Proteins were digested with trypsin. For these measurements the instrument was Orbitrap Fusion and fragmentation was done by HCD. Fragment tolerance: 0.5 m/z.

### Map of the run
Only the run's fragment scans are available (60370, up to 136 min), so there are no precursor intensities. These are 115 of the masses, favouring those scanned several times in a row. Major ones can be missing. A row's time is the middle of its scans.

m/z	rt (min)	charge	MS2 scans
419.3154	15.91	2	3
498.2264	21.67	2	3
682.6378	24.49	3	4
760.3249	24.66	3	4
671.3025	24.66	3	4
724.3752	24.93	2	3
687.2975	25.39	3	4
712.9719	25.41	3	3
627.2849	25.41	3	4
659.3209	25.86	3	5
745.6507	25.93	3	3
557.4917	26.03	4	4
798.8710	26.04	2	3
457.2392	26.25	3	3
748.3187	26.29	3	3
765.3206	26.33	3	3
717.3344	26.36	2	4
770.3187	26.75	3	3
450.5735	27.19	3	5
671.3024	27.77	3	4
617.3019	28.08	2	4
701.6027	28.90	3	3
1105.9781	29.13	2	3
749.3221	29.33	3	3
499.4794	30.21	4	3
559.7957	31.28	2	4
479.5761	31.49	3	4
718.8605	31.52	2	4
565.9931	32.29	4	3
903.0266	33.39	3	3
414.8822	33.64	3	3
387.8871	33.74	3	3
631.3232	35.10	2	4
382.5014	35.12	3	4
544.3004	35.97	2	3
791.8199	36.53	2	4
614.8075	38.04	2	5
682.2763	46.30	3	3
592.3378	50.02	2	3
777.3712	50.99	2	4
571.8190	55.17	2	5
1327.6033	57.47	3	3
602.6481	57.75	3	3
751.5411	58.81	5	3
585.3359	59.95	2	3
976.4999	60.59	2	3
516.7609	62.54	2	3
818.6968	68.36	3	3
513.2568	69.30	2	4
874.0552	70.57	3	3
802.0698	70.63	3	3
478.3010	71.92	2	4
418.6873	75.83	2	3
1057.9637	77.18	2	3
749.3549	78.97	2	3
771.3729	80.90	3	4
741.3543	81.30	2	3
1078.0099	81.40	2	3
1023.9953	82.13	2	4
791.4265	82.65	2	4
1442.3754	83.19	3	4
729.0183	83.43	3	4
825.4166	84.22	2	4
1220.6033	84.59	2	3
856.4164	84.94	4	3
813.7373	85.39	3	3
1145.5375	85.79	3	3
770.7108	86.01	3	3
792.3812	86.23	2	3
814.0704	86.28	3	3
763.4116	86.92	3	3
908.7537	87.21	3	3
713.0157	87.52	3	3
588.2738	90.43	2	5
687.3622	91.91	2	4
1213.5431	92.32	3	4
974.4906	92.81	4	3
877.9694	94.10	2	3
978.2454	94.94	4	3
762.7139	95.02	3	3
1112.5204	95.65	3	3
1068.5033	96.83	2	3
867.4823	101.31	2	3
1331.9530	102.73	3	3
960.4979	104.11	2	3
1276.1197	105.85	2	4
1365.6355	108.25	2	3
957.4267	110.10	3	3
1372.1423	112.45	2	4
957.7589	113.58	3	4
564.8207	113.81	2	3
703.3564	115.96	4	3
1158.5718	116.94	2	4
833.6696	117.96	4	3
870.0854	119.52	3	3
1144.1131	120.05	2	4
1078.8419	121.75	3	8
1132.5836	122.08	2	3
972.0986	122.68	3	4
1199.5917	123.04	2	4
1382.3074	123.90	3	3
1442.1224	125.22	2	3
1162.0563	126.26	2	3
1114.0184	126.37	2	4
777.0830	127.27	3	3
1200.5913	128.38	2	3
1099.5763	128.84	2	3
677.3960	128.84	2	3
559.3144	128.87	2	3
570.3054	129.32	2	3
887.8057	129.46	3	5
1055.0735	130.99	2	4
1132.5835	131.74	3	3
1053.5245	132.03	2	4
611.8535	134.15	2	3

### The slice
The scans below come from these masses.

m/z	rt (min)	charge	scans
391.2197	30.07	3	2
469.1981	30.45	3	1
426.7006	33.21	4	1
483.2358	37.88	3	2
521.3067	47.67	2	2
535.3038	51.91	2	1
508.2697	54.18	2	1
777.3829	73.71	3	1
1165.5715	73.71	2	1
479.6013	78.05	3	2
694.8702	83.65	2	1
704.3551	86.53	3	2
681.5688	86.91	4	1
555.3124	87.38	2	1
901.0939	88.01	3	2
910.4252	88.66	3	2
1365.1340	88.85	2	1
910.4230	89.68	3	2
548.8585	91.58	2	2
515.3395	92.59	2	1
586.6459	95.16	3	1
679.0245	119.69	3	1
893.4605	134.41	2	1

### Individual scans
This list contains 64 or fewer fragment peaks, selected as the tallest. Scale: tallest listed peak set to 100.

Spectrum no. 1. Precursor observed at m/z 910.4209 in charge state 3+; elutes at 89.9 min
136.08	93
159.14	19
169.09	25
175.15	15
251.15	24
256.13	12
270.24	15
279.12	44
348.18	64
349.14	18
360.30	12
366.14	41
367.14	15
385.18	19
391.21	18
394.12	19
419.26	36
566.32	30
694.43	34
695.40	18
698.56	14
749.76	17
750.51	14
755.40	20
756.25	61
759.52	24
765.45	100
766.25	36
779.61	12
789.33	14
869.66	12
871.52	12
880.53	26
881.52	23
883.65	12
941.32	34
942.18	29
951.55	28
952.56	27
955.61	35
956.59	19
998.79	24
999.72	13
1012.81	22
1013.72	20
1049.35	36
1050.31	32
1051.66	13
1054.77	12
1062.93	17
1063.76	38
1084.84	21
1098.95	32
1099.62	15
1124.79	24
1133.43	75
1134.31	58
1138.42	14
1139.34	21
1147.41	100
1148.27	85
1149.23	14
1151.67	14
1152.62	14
Assignments: Y immonium at 136.08, W immonium at 159.14, y1 at 175.15, a2 at 251.15, b2 at 279.12, b3-H2O or y5++ at 348.18, b3 at 366.14, b3 isotope at 367.14, y4 at 566.32, y5 at 694.43, y5 isotope at 695.40, y21+++ at 765.45, y6 at 880.53, y17++ at 941.32, y7 at 951.55, y18++ at 998.79, y19++ at 1062.93, y20++ at 1098.95, b12-H2O at 1133.43, b12-H2O isotope at 1134.31, y21++ at 1147.41, y9 at 1151.67
ID: YDSAPAT[+27.9949]DGSGTALGWTVAWKNNYR (40%); else YDSAPATDGS[+27.9949]GTALGWTVAWKNNYR (25%); else YDSAPATDGSGT[+27.9949]ALGWTVAWKNNYR (10%)
The fragments leave the site open.

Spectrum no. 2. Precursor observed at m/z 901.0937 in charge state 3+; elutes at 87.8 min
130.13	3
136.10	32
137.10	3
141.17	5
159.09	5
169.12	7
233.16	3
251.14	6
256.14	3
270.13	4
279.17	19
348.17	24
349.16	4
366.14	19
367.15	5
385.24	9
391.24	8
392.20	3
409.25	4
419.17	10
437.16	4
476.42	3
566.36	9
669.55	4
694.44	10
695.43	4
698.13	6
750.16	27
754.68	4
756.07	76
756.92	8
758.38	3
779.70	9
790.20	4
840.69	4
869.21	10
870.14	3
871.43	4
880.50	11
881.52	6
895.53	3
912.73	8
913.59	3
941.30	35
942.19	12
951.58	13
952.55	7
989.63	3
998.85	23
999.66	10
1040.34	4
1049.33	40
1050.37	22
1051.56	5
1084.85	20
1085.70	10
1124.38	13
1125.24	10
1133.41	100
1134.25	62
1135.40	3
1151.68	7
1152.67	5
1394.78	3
Assignments: Y immonium at 136.10, W immonium at 159.09, a2 at 251.14, b2 at 279.17, b3-H2O at 348.17, b3 at 366.14, b3 isotope at 367.15, a4 at 409.25, b4-H2O at 419.17, b4 at 437.16, y7++ at 476.42, y4 at 566.36, y10++ at 669.55, y5 at 694.44, y5 isotope at 695.43, y11++ at 698.13, y12++ at 754.68, y21+++ at 756.07, y22+++ at 779.70, y13++ at 790.20, y14++ at 840.69, y15++ at 869.21, y6 at 880.50, y6 isotope at 881.52, y16++ at 912.73, y17++ at 941.30, y7 at 951.58, y7 isotope at 952.55, y18-H2O++ at 989.63, y18++ at 998.85, y19++ at 1049.33, y20++ at 1084.85, y21++ at 1133.41, y9 at 1151.68, y9 isotope at 1152.67, y11 at 1394.78
ID: YDSAPATDGSGTALGWTVAWKNNYR (99%)

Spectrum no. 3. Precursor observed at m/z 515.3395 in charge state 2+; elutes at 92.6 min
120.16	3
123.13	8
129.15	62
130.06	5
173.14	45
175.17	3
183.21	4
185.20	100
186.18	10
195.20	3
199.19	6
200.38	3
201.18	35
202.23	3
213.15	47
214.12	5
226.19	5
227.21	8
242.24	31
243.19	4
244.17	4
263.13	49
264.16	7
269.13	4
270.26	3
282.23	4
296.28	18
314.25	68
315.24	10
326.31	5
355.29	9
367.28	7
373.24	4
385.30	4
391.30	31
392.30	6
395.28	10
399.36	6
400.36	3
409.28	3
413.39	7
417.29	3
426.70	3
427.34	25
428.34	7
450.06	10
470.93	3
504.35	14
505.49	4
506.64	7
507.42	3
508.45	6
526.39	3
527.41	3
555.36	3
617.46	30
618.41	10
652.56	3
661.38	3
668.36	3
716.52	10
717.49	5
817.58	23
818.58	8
Assignments: F immonium at 120.16, a2 at 185.20, b2-H2O at 195.20, b2 at 213.15, y2 at 263.13, b3-H2O at 296.28, b3 at 314.25, y3-H2O at 373.24, a4 at 385.30, y3 at 391.30, y3 isotope at 392.30, b4-H2O at 395.28, y7++ at 409.28, b4 at 413.39, y8-H2O++ at 450.06, y4 at 504.35, y4 isotope at 505.49, b5-H2O at 508.45, b5 at 526.39, y5 at 617.46, y5 isotope at 618.41, y6 at 716.52, y6 isotope at 717.49, y7 at 817.58, y7 isotope at 818.58
ID: LVTVIIKPF (99%)

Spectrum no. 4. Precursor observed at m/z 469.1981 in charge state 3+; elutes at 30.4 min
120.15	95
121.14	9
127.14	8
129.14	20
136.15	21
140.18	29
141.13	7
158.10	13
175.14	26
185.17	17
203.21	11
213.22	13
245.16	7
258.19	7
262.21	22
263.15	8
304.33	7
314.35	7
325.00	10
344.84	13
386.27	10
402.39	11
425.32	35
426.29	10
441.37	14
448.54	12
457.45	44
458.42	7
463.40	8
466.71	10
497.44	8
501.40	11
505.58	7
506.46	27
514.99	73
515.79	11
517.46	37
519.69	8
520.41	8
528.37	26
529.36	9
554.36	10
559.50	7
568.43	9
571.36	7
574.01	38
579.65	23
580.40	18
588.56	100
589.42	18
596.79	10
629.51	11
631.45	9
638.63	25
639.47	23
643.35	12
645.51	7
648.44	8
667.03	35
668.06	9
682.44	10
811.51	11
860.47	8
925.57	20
Assignments: F immonium at 120.15, Y immonium at 136.15, y1-NH3 at 158.10, y1 at 175.14, a2 at 203.21, b2-H2O or y3++ at 213.22, y2-NH3 at 245.16, y2 at 262.21, y3 at 425.32, y3 isotope at 426.29, y7++ at 457.45, precursor-H2O+++ at 463.40, y8++ at 514.99, y4 at 528.37, y4 isotope at 529.36, y9++ at 588.56, y5 at 643.35
ID: ETFDRNDCYSR (90%)

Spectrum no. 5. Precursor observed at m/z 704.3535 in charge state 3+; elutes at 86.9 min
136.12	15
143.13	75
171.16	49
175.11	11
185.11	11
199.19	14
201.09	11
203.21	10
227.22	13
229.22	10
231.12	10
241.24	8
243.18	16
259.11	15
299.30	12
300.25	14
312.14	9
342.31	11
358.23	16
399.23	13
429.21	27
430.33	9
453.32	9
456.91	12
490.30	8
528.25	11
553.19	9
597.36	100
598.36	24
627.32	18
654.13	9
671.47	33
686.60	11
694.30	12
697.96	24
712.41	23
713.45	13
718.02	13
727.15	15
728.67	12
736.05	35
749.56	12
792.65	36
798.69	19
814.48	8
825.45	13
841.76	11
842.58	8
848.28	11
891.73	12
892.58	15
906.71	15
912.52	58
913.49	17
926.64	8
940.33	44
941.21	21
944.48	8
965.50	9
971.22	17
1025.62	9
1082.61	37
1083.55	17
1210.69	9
Assignments: a2 at 143.13, b2 at 171.16, y1 at 175.11, y5++ at 299.30, b3 at 300.25, y2 at 312.14, y3 at 399.23, b4 at 429.21, b4 isotope at 430.33, y8++ at 456.91, b5 at 528.25, y5 at 597.36, y5 isotope at 598.36, y12++ at 671.47, y6 at 712.41, y6 isotope at 713.45, y13++ at 736.05, y14++ at 792.65, y7 at 825.45, y16++ at 906.71, y8 at 912.52, y8 isotope at 913.49, y17++ at 971.22, y9 at 1025.62, y10 at 1082.61, y10 isotope at 1083.55, y11 at 1210.69
ID: AVEEVIEMQGLSLDPTSHR (99%)

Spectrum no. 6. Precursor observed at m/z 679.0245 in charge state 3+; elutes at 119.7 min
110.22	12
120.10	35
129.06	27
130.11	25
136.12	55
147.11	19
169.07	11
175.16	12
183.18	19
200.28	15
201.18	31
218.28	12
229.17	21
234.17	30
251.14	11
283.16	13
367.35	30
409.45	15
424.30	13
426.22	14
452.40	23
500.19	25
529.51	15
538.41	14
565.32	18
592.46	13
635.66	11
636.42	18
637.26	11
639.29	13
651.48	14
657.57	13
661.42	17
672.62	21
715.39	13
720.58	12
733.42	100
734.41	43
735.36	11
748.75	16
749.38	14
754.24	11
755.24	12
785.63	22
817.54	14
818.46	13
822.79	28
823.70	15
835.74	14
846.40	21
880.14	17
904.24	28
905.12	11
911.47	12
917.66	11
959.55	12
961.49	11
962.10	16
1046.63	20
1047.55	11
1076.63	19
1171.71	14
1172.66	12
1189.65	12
Assignments: H immonium at 110.22, F immonium at 120.10, Y immonium at 136.12, y1 at 147.11, y3++ at 175.16, a2 at 201.18, b2 at 229.17, y2 at 234.17, y5++ at 283.16, y7++ at 367.35, y5 at 565.32, y11++ at 592.46, y7-H2O at 715.39, y7 at 733.42, y7 isotope at 734.41, y15++ at 822.79, y8 at 846.40, y16++ at 904.24, y9 at 959.55, y17++ or a8 at 961.49, y10 at 1046.63, y10 isotope at 1047.55, b9 at 1076.63, b10-H2O at 1171.71, b10-H2O isotope at 1172.66, b10 at 1189.65
ID: LDYFLLSHSLLPALCDSK (90%)

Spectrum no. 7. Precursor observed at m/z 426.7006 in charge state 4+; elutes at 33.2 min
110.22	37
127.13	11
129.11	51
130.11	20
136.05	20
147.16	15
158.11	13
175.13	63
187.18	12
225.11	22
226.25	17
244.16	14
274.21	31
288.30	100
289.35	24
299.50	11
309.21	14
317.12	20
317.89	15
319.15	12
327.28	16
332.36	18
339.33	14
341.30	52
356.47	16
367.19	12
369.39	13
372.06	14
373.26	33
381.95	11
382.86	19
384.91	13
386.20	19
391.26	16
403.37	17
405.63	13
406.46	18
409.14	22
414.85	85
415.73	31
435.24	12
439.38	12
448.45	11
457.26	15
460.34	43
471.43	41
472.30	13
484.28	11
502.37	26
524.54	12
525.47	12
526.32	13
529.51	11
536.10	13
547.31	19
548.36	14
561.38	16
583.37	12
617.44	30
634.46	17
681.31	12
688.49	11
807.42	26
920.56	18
Assignments: H immonium at 110.22, y1-NH3 at 158.11, y1 at 175.13, b2 at 225.11, y5++ at 274.21, y2 at 288.30, b6++ at 341.30, y3-NH3 at 386.20, y3 at 403.37, b7++ at 414.85, y4 at 460.34, b8++ at 471.43, b9++ at 536.10, y5 at 547.31, y6 at 634.46, b6 at 681.31
ID: HSFATHM[+15.9949]LESSGDLR (99%)

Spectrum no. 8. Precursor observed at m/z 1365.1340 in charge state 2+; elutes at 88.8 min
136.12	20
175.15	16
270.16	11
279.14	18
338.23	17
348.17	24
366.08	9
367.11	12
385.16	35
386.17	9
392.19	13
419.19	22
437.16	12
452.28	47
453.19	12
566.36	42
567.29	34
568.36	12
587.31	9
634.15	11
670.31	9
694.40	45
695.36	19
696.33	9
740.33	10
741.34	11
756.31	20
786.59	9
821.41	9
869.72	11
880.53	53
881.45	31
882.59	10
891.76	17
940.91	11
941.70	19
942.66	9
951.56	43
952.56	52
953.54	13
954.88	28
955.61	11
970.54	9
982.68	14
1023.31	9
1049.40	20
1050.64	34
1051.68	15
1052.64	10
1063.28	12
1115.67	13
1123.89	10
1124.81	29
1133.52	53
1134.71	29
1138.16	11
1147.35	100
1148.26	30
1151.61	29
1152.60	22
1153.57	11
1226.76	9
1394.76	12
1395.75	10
Assignments: none made
ID: no confident match

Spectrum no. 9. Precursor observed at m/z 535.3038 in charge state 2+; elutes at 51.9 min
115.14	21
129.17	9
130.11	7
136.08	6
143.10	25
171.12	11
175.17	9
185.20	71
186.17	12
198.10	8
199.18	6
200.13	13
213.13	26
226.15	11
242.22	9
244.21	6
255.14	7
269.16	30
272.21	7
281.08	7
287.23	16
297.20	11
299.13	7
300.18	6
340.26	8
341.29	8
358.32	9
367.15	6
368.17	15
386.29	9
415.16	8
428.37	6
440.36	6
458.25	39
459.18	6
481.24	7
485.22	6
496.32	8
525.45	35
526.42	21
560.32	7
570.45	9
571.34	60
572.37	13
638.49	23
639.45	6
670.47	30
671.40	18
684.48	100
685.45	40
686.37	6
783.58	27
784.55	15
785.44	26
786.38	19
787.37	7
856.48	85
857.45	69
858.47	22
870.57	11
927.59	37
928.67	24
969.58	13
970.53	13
Assignments: a2 at 115.14, b2 at 143.10, y1 at 175.17, b3 at 200.13, y2-NH3 at 255.14, b4-H2O at 269.16, y2 at 272.21, b4 at 287.23, b5-H2O at 368.17, b5 at 386.29, y4-H2O at 440.36, y4 at 458.25, y4 isotope at 459.18, b6-H2O at 481.24, y5 at 571.34, y5 isotope at 572.37, y6 at 684.48, y6 isotope at 685.45, y7 at 783.58, y7 isotope at 784.55, y8 at 870.57, y9 at 927.59, y9 isotope at 928.67
ID: AAGSVLIS[+27.9949]APR (85%)

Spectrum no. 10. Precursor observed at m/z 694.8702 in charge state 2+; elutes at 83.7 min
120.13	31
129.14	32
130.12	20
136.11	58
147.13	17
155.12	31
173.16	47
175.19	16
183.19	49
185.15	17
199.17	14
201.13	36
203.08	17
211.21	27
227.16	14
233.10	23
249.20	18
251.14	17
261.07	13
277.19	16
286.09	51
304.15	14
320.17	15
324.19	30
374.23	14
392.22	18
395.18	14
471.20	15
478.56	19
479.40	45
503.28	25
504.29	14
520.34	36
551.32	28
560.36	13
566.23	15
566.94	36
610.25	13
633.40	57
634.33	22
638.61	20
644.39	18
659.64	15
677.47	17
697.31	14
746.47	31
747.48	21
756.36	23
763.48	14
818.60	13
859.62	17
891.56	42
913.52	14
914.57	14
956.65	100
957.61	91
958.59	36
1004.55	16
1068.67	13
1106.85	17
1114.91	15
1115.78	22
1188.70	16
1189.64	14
Assignments: y1-H2O at 129.14, y1 at 147.13, a2 at 173.16, b2-H2O at 183.19, b2 at 201.13, y2 at 261.07, b3-H2O at 286.09, b3 at 304.15, y3-H2O at 374.23, y3 at 392.22, y4-NH3 at 503.28, y4 at 520.34, y5 at 633.40, y5 isotope at 634.33, y11++ at 638.61, y6 at 746.47, b7 at 756.36, y7 at 859.62, y8 at 956.65, y9-NH3 at 1068.67, y10 at 1188.70, y10 isotope at 1189.64
ID: ISCEPLIIQMNK (90%)

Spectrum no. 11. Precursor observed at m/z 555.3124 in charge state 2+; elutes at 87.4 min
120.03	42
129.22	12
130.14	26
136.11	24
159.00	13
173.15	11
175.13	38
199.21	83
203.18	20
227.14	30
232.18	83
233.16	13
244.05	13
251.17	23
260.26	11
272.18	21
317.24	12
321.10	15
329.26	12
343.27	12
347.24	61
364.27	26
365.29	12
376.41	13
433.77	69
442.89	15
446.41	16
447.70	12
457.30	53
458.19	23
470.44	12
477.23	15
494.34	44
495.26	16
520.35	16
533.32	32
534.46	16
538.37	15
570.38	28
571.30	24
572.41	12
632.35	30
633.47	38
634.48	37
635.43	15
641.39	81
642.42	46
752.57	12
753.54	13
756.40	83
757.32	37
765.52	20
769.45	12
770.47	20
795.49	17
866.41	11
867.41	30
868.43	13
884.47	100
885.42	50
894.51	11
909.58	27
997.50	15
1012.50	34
Assignments: y1 at 175.13, b2-NH3 at 227.14, y2 at 232.18, b2 at 244.05, y3 at 329.26, b3 at 343.27, y8++ at 433.77, y4 at 457.30, b5-H2O at 538.37, y8 at 866.41
ID: KDVGRPQPGR (70%)

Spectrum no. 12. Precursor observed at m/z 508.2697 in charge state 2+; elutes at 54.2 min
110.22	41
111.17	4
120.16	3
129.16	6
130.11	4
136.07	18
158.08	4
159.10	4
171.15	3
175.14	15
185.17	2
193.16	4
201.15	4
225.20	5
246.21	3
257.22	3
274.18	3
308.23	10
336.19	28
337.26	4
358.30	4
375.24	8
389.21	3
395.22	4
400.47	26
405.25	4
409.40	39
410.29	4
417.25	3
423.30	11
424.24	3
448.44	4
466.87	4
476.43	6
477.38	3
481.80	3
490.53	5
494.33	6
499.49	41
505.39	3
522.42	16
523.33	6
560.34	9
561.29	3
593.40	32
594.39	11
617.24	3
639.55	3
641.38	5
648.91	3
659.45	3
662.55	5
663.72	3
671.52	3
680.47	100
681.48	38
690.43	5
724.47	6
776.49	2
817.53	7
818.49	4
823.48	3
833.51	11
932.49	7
Assignments: H immonium at 110.22, F immonium at 120.16, a2 at 171.15, y1 at 175.14, y2-NH3 at 257.22, y2 at 274.18, a3 at 308.23, b3 at 336.19, y3-NH3 at 358.30, y3 at 375.24, y7-H2O++ at 400.47, b4-H2O at 405.25, y7++ at 409.40, b4 at 423.30, b4 isotope at 424.24, b5 at 494.33, precursor-H2O++ at 499.49, y4-NH3 at 505.39, y4 at 522.42, y4 isotope at 523.33, y5 at 593.40, y5 isotope at 594.39, b6 at 641.38, y6 at 680.47, y6 isotope at 681.48, b7-H2O at 724.47, y7 at 817.53, y7 isotope at 818.49, b8-H2O at 823.48
ID: [+27.9949]-GLHSAFTVR (80%)

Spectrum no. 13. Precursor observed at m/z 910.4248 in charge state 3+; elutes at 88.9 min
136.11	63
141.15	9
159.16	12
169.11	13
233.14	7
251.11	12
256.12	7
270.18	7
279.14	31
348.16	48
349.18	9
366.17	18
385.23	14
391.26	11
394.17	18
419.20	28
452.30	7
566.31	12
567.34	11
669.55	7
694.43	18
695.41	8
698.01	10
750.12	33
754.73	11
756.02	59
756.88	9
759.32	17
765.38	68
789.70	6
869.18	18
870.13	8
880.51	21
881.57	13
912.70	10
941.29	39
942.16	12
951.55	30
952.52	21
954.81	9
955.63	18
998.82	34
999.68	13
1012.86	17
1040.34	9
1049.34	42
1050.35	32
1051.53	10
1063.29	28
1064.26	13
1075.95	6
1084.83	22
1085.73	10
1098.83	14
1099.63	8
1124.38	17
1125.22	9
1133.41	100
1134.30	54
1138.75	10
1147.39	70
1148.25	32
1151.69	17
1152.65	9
Assignments: Y immonium at 136.11, W immonium at 159.16, a2 at 251.11, b2 at 279.14, b3-H2O at 348.16, b3 at 366.17, b4-H2O at 419.20, y3 at 452.30, y4 at 566.31, y10++ at 669.55, y5 at 694.43, y5 isotope at 695.41, y11++ at 698.01, y12++ at 754.73, y21+++ at 765.38, y15++ at 869.18, y6 at 880.51, y6 isotope at 881.57, y16++ at 912.70, y17++ at 941.29, y7 at 951.55, y7 isotope at 952.52, y18++ at 998.82, y19++ at 1063.29, y20++ at 1098.83, y21++ at 1147.39, y9 at 1151.69, y9 isotope at 1152.65
ID: YDSAPAT[+27.9949]DGSGTALGWTVAWKNNYR (50%); else YDSAPATDGS[+27.9949]GTALGWTVAWKNNYR (25%); else YDS[+27.9949]APATDGSGTALGWTVAWKNNYR (5%)
The fragments leave the site open.

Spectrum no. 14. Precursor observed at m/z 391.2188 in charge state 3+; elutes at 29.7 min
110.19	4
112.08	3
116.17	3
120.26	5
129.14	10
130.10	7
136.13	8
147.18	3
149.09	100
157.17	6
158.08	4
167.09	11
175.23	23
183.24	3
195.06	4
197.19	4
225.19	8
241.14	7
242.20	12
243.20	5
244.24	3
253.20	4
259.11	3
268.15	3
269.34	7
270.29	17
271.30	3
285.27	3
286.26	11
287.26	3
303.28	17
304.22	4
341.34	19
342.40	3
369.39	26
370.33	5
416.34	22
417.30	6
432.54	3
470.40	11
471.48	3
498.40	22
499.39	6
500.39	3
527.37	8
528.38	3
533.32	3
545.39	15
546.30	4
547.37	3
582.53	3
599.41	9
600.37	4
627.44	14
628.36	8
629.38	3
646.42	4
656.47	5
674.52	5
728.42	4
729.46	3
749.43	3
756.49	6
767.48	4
Assignments: a1 at 129.14, y1-H2O at 157.17, y1 at 175.23, a2 at 242.20, b2 at 270.29, y2-H2O at 285.27, y2-NH3 at 286.26, y2 at 303.28, a3 at 341.34, b3 at 369.39, b3 isotope at 370.33, y3 at 416.34, y3 isotope at 417.30, b4 at 498.40, y4 at 545.39, y4 isotope at 546.30, b5 at 627.44, y5 at 674.52, b6 at 756.49
ID: RIVEEELQR (99%)

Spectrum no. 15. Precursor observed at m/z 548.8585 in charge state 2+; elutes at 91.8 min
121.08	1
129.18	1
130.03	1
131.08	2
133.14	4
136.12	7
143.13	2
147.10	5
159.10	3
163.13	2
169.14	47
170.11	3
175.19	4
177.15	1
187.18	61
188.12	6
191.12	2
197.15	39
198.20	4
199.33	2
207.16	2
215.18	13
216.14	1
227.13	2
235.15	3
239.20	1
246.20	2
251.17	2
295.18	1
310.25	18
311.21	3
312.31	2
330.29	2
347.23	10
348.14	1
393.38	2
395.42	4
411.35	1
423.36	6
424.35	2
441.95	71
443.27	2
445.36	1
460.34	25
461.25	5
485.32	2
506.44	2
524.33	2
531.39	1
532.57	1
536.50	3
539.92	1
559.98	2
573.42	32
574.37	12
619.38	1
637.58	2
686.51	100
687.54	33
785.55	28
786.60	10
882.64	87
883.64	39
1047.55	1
Assignments: y1 at 175.19, a2 at 187.18, b2-H2O at 197.15, b2 at 215.18, y2 at 246.20, y3-NH3 at 330.29, y3 at 347.23, y8++ at 441.95, y4-NH3 at 443.27, y4 at 460.34, y4 isotope at 461.25, y5 at 573.42, y5 isotope at 574.37, y6 at 686.51, y6 isotope at 687.54, y7 at 785.55, y7 isotope at 786.60, y8 at 882.64, y8 isotope at 883.64
ID: TLPVLILTAR (99%)

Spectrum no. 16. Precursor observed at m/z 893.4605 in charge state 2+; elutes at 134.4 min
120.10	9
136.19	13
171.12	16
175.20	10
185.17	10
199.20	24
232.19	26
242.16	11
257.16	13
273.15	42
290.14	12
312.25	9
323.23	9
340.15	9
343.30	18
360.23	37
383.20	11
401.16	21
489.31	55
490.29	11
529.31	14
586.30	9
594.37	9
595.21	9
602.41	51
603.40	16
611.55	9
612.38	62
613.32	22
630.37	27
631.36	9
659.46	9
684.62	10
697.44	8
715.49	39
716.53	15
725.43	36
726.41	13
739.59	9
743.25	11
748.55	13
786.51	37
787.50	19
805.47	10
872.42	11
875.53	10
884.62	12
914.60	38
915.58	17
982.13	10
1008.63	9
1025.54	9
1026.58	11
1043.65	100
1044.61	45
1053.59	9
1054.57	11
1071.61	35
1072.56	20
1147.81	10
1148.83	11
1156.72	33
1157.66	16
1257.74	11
Assignments: y1 at 175.20, y2 at 232.19, b2 at 273.15, y3 at 360.23, b3-H2O at 383.20, b3 at 401.16, y4 at 489.31, y4 isotope at 490.29, b4 at 529.31, y5 at 602.41, y5 isotope at 603.40, b5-H2O at 612.38, b5 at 630.37, b5 isotope at 631.36, y6-H2O at 697.44, y6 at 715.49, y6 isotope at 716.53, b6-H2O at 725.43, y7 at 786.51, y7 isotope at 787.50, b7 at 872.42, precursor-H2O++ at 884.62, y8 at 914.60, y8 isotope at 915.58, y9-NH3 at 1026.58, y9 at 1043.65, y9 isotope at 1044.61, b9-H2O at 1053.59, b9-NH3 at 1054.57, b9 at 1071.61, b9 isotope at 1072.56, y10 at 1156.72, y10 isotope at 1157.66, y11 at 1257.74
ID: [+27.9949]-MLQQTIEQALLEQGR (80%)

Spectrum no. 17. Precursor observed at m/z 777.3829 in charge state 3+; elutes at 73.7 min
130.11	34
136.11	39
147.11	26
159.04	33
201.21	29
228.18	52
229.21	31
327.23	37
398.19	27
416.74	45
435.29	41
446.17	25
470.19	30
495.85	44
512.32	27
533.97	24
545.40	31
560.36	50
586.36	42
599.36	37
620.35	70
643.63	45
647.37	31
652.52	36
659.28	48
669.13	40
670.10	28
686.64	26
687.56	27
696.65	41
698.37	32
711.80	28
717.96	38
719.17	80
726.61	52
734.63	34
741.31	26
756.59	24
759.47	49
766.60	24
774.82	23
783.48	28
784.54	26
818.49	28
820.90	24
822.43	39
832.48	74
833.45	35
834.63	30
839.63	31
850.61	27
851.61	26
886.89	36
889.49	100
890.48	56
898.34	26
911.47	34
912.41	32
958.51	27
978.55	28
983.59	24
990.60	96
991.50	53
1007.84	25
Assignments: Y immonium at 136.11, b2 at 228.18, b3 at 327.23, b4 at 398.19, y3 at 435.29, y10++ or y4-H2O at 545.40, y5 at 620.35, y15++ at 774.82, b8 at 783.48, y7 at 832.48, y7 isotope at 833.45, y8 at 889.49, y8 isotope at 890.48, y9 at 990.60, y9 isotope at 991.50
ID: LNVAASNLANADSVTGPDGQPYR (99%)

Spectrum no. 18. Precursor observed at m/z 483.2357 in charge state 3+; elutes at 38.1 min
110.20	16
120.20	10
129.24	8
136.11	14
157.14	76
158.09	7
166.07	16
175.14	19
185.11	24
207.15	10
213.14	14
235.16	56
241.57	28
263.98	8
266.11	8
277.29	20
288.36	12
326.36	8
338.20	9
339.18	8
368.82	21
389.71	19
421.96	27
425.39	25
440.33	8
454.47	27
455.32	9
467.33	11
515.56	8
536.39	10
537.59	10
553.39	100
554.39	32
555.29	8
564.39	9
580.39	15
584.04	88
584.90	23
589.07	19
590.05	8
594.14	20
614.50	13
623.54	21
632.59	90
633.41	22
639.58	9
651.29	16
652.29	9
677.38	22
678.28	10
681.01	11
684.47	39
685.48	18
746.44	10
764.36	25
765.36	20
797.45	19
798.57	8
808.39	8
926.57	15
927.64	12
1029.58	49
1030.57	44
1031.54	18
Assignments: H immonium at 110.20, a2 or y1-H2O at 157.14, y1 at 175.14, b2 at 185.11, y5++ at 277.29, y2 at 288.36, b6++ at 326.36, y3 at 425.39, y9++ at 515.56, y5-NH3 at 536.39, y5 at 553.39, y5 isotope at 554.39, y10++ at 584.04, y11-H2O++ at 623.54, y11++ at 632.59, b6 at 651.29, y12++ at 681.01, y6 at 684.47, y6 isotope at 685.48, b7 at 764.36, y7 at 797.45, y7 isotope at 798.57, y8 at 926.57, y9 at 1029.58
ID: SPPHCELMAGHLR (90%)

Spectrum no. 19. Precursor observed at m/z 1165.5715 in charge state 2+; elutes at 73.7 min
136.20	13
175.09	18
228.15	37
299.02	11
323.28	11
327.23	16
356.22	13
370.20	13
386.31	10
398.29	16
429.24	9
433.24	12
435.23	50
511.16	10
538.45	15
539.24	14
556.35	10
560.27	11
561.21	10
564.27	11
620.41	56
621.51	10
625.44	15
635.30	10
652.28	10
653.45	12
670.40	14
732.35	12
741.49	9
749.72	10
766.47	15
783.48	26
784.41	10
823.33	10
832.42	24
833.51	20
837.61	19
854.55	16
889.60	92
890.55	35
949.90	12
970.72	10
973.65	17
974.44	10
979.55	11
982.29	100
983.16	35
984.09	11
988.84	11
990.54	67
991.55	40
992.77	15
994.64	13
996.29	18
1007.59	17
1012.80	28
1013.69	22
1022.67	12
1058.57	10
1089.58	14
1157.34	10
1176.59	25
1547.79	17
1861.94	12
Same neutral mass as scan 17, in a different charge state and at about the same time. The peaks in common include scan 17's b3, b4, b8, y3, y5, y7, y8 and y9.
Assignments: Y immonium at 136.20, y1 at 175.09, b2 at 228.15, b3 at 327.23, a4 at 370.20, b4 at 398.29, y3 at 435.23, b6-H2O at 538.45, b6 at 556.35, y5 at 620.41, y5 isotope at 621.51, b7-NH3 at 653.45, b7 at 670.40, b8-NH3 at 766.47, b8 at 783.48, b8 isotope at 784.41, y7 at 832.42, b9-NH3 at 837.61, b9 at 854.55, y8 at 889.60, y8 isotope at 890.55, y9 at 990.54, y9 isotope at 991.55, y10 at 1089.58, y11 at 1176.59, y15 at 1547.79, y18 at 1861.94
ID: LNVAASNLANADSVTGPDGQPYR (99%)

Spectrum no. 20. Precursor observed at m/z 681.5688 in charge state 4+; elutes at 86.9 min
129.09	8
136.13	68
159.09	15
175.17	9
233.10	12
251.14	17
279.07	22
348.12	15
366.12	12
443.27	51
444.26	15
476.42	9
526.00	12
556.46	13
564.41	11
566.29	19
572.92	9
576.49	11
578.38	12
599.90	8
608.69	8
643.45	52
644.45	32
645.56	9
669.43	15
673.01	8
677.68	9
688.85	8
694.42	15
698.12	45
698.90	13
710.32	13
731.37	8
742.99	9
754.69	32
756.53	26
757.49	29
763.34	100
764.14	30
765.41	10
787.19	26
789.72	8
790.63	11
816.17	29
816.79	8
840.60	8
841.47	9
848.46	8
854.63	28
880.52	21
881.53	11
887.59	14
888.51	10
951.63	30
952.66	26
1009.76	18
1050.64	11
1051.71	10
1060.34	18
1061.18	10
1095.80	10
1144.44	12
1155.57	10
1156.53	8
Against scan 2, the neutral mass is about 21.99 Da heavier. The peaks in common include scan 2's y5, y6, y7, y7++, y10++, y11++, y12++ and y14++. Moved by the same mass, divided by the ion's charge: scan 2's y18++ to 1009.76, y19++ to 1060.34, y20++ to 1095.80, y21++ to 1144.44, y21+++ to 763.34.
Assignments: Y immonium at 136.13, W immonium at 159.09, y1 at 175.17, a2 at 251.14, b2 at 279.07, b3 at 366.12, y7++ at 476.42, y8++ at 526.00, b12-H2O++ at 564.41, y4 at 566.29, y9++ at 576.49, b13-H2O++ at 599.90, b13++ or y16+++ at 608.69, y10++ at 669.43, y11-H2O++ at 688.85, y5 at 694.42, y11++ at 698.12, y12++ at 754.69, y21+++ at 763.34, b16++ or y22+++ at 787.19, y14++ at 840.60, y6 at 880.52, y6 isotope at 881.53, y7 at 951.63, y18++ at 1009.76, y8 at 1050.64, y19++ at 1060.34, y20++ at 1095.80, y21++ at 1144.44
ID: YDSAPATDGSGTALGWTVAWKNNYR with a sodium ion in place of a proton (+21.982 Da) (unlocalised) (90%)

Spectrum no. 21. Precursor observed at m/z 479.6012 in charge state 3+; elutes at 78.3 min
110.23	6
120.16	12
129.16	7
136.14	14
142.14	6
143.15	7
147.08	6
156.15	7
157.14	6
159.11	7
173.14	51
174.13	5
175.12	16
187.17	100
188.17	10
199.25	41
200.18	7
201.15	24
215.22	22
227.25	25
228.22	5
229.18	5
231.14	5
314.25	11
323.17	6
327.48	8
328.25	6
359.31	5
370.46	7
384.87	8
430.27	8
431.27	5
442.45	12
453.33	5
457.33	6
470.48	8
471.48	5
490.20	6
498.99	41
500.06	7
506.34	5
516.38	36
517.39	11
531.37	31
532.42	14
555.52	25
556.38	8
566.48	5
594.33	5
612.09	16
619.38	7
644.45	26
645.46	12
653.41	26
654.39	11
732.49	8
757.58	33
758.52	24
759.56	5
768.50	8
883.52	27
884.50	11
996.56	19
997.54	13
Assignments: H immonium at 110.23, y1 at 175.12, a2 at 187.17, b2 at 215.22, y6++ at 384.87, y7++ at 442.45, y8++ at 498.99, y4 at 516.38, y4 isotope at 517.39, y9++ at 555.52, b10-H2O++ at 566.48, y10++ at 612.09, y5 at 653.41, y5 isotope at 654.39, y6 at 768.50, y7 at 883.52, y7 isotope at 884.50, y8 at 996.56, y8 isotope at 997.54
ID: TILLIDDHPMLR (99%)

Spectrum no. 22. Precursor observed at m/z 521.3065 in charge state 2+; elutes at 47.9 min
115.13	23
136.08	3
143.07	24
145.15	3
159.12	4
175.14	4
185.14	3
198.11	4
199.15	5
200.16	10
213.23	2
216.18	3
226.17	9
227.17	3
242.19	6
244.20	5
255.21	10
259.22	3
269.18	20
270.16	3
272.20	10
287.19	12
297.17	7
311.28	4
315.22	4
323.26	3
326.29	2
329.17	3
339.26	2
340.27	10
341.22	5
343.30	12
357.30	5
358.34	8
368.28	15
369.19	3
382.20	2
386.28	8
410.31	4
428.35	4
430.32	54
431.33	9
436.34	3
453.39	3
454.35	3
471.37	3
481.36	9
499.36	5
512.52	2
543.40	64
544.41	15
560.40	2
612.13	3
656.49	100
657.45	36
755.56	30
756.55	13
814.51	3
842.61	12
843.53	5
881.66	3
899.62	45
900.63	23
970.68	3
Relative to scan 9, this peptide measures about 27.99 Da lighter. The peaks in common include that scan's b2, b3, b4, b5, y1 and y2. Shifted by that mass: that scan's y4 to 430.32, y5 to 543.40, y6 to 656.49, y7 to 755.56, y8 to 842.61.
Assignments: a2 at 115.13, b2 at 143.07, y1 at 175.14, b3 at 200.16, y2-NH3 at 255.21, a4 at 259.22, b4-H2O at 269.18, y2 at 272.20, b4 at 287.19, y3-NH3 at 326.29, y3 at 343.30, b5-H2O at 368.28, b5-H2O isotope at 369.19, b5 at 386.28, y4 at 430.32, y4 isotope at 431.33, a6 at 471.37, b6-H2O at 481.36, b6 at 499.36, y5 at 543.40, y5 isotope at 544.41, y6 at 656.49, y6 isotope at 657.45, y7 at 755.56, y7 isotope at 756.55, y8 at 842.61, y8 isotope at 843.53, y9-H2O at 881.66, y9 at 899.62, y9 isotope at 900.63, y10 at 970.68
ID: AAGSVLISAPR (99%)

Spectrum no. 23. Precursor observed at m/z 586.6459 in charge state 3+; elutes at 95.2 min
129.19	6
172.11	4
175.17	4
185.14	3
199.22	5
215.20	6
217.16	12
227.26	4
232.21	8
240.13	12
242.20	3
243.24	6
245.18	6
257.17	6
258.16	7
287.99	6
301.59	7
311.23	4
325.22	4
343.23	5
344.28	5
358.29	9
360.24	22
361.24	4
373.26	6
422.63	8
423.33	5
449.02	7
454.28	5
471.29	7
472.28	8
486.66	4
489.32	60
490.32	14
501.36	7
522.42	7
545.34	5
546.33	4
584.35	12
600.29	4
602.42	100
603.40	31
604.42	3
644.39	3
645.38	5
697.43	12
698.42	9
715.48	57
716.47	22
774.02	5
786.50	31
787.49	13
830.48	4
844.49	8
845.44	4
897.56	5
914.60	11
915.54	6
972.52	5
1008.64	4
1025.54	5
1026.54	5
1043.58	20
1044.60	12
Assignments: y1 at 175.17, y2-NH3 at 215.20, a2 at 217.16, b2-H2O at 227.26, y2 at 232.21, b2 at 245.18, y3-NH3 at 343.23, y6++ or b6++ at 358.29, y3 at 360.24, y3 isotope at 361.24, b3 at 373.26, y4-H2O at 471.29, y4-NH3 at 472.28, y4 at 489.32, y4 isotope at 490.32, b4 at 501.36, b5-H2O or y5-H2O at 584.35, y5 at 602.42, y5 isotope at 603.40, b6-H2O or y6-H2O at 697.43, y6 or b6 at 715.48, y7 at 786.50, y7 isotope at 787.49, b7 at 844.49, b7 isotope at 845.44, y8-NH3 at 897.56, y8 at 914.60, y8 isotope at 915.54, b8 at 972.52, y9 or b9 at 1043.58
ID: MLQQTIEQALLEQGR (99%)

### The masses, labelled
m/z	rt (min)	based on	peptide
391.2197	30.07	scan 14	RIVEEELQR
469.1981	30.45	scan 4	ETFDRNDCYSR
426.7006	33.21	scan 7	HSFATHM[+15.9949]LESSGDLR
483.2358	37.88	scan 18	SPPHCELMAGHLR
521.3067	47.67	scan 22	AAGSVLISAPR
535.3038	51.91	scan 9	AAGSVLIS[+27.9949]APR
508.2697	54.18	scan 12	[+27.9949]-GLHSAFTVR (uncertain)
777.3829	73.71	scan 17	LNVAASNLANADSVTGPDGQPYR
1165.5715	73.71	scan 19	LNVAASNLANADSVTGPDGQPYR
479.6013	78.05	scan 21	TILLIDDHPMLR
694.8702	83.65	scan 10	ISCEPLIIQMNK
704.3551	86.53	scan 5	AVEEVIEMQGLSLDPTSHR
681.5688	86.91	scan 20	YDSAPATDGSGTALGWTVAWKNNYR + a sodium ion in place of a proton (+21.982 Da) (site open)
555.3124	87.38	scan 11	KDVGRPQPGR (uncertain)
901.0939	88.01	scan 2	YDSAPATDGSGTALGWTVAWKNNYR
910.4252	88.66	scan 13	YDSAPAT[+27.9949]DGSGTALGWTVAWKNNYR (only a guess)
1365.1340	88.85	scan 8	no label
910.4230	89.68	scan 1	YDSAPAT[+27.9949]DGSGTALGWTVAWKNNYR (only a guess)
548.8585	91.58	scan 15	TLPVLILTAR
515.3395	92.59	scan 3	LVTVIIKPF
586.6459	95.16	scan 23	MLQQTIEQALLEQGR
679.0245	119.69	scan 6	LDYFLLSHSLLPALCDSK
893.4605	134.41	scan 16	[+27.9949]-MLQQTIEQALLEQGR (uncertain)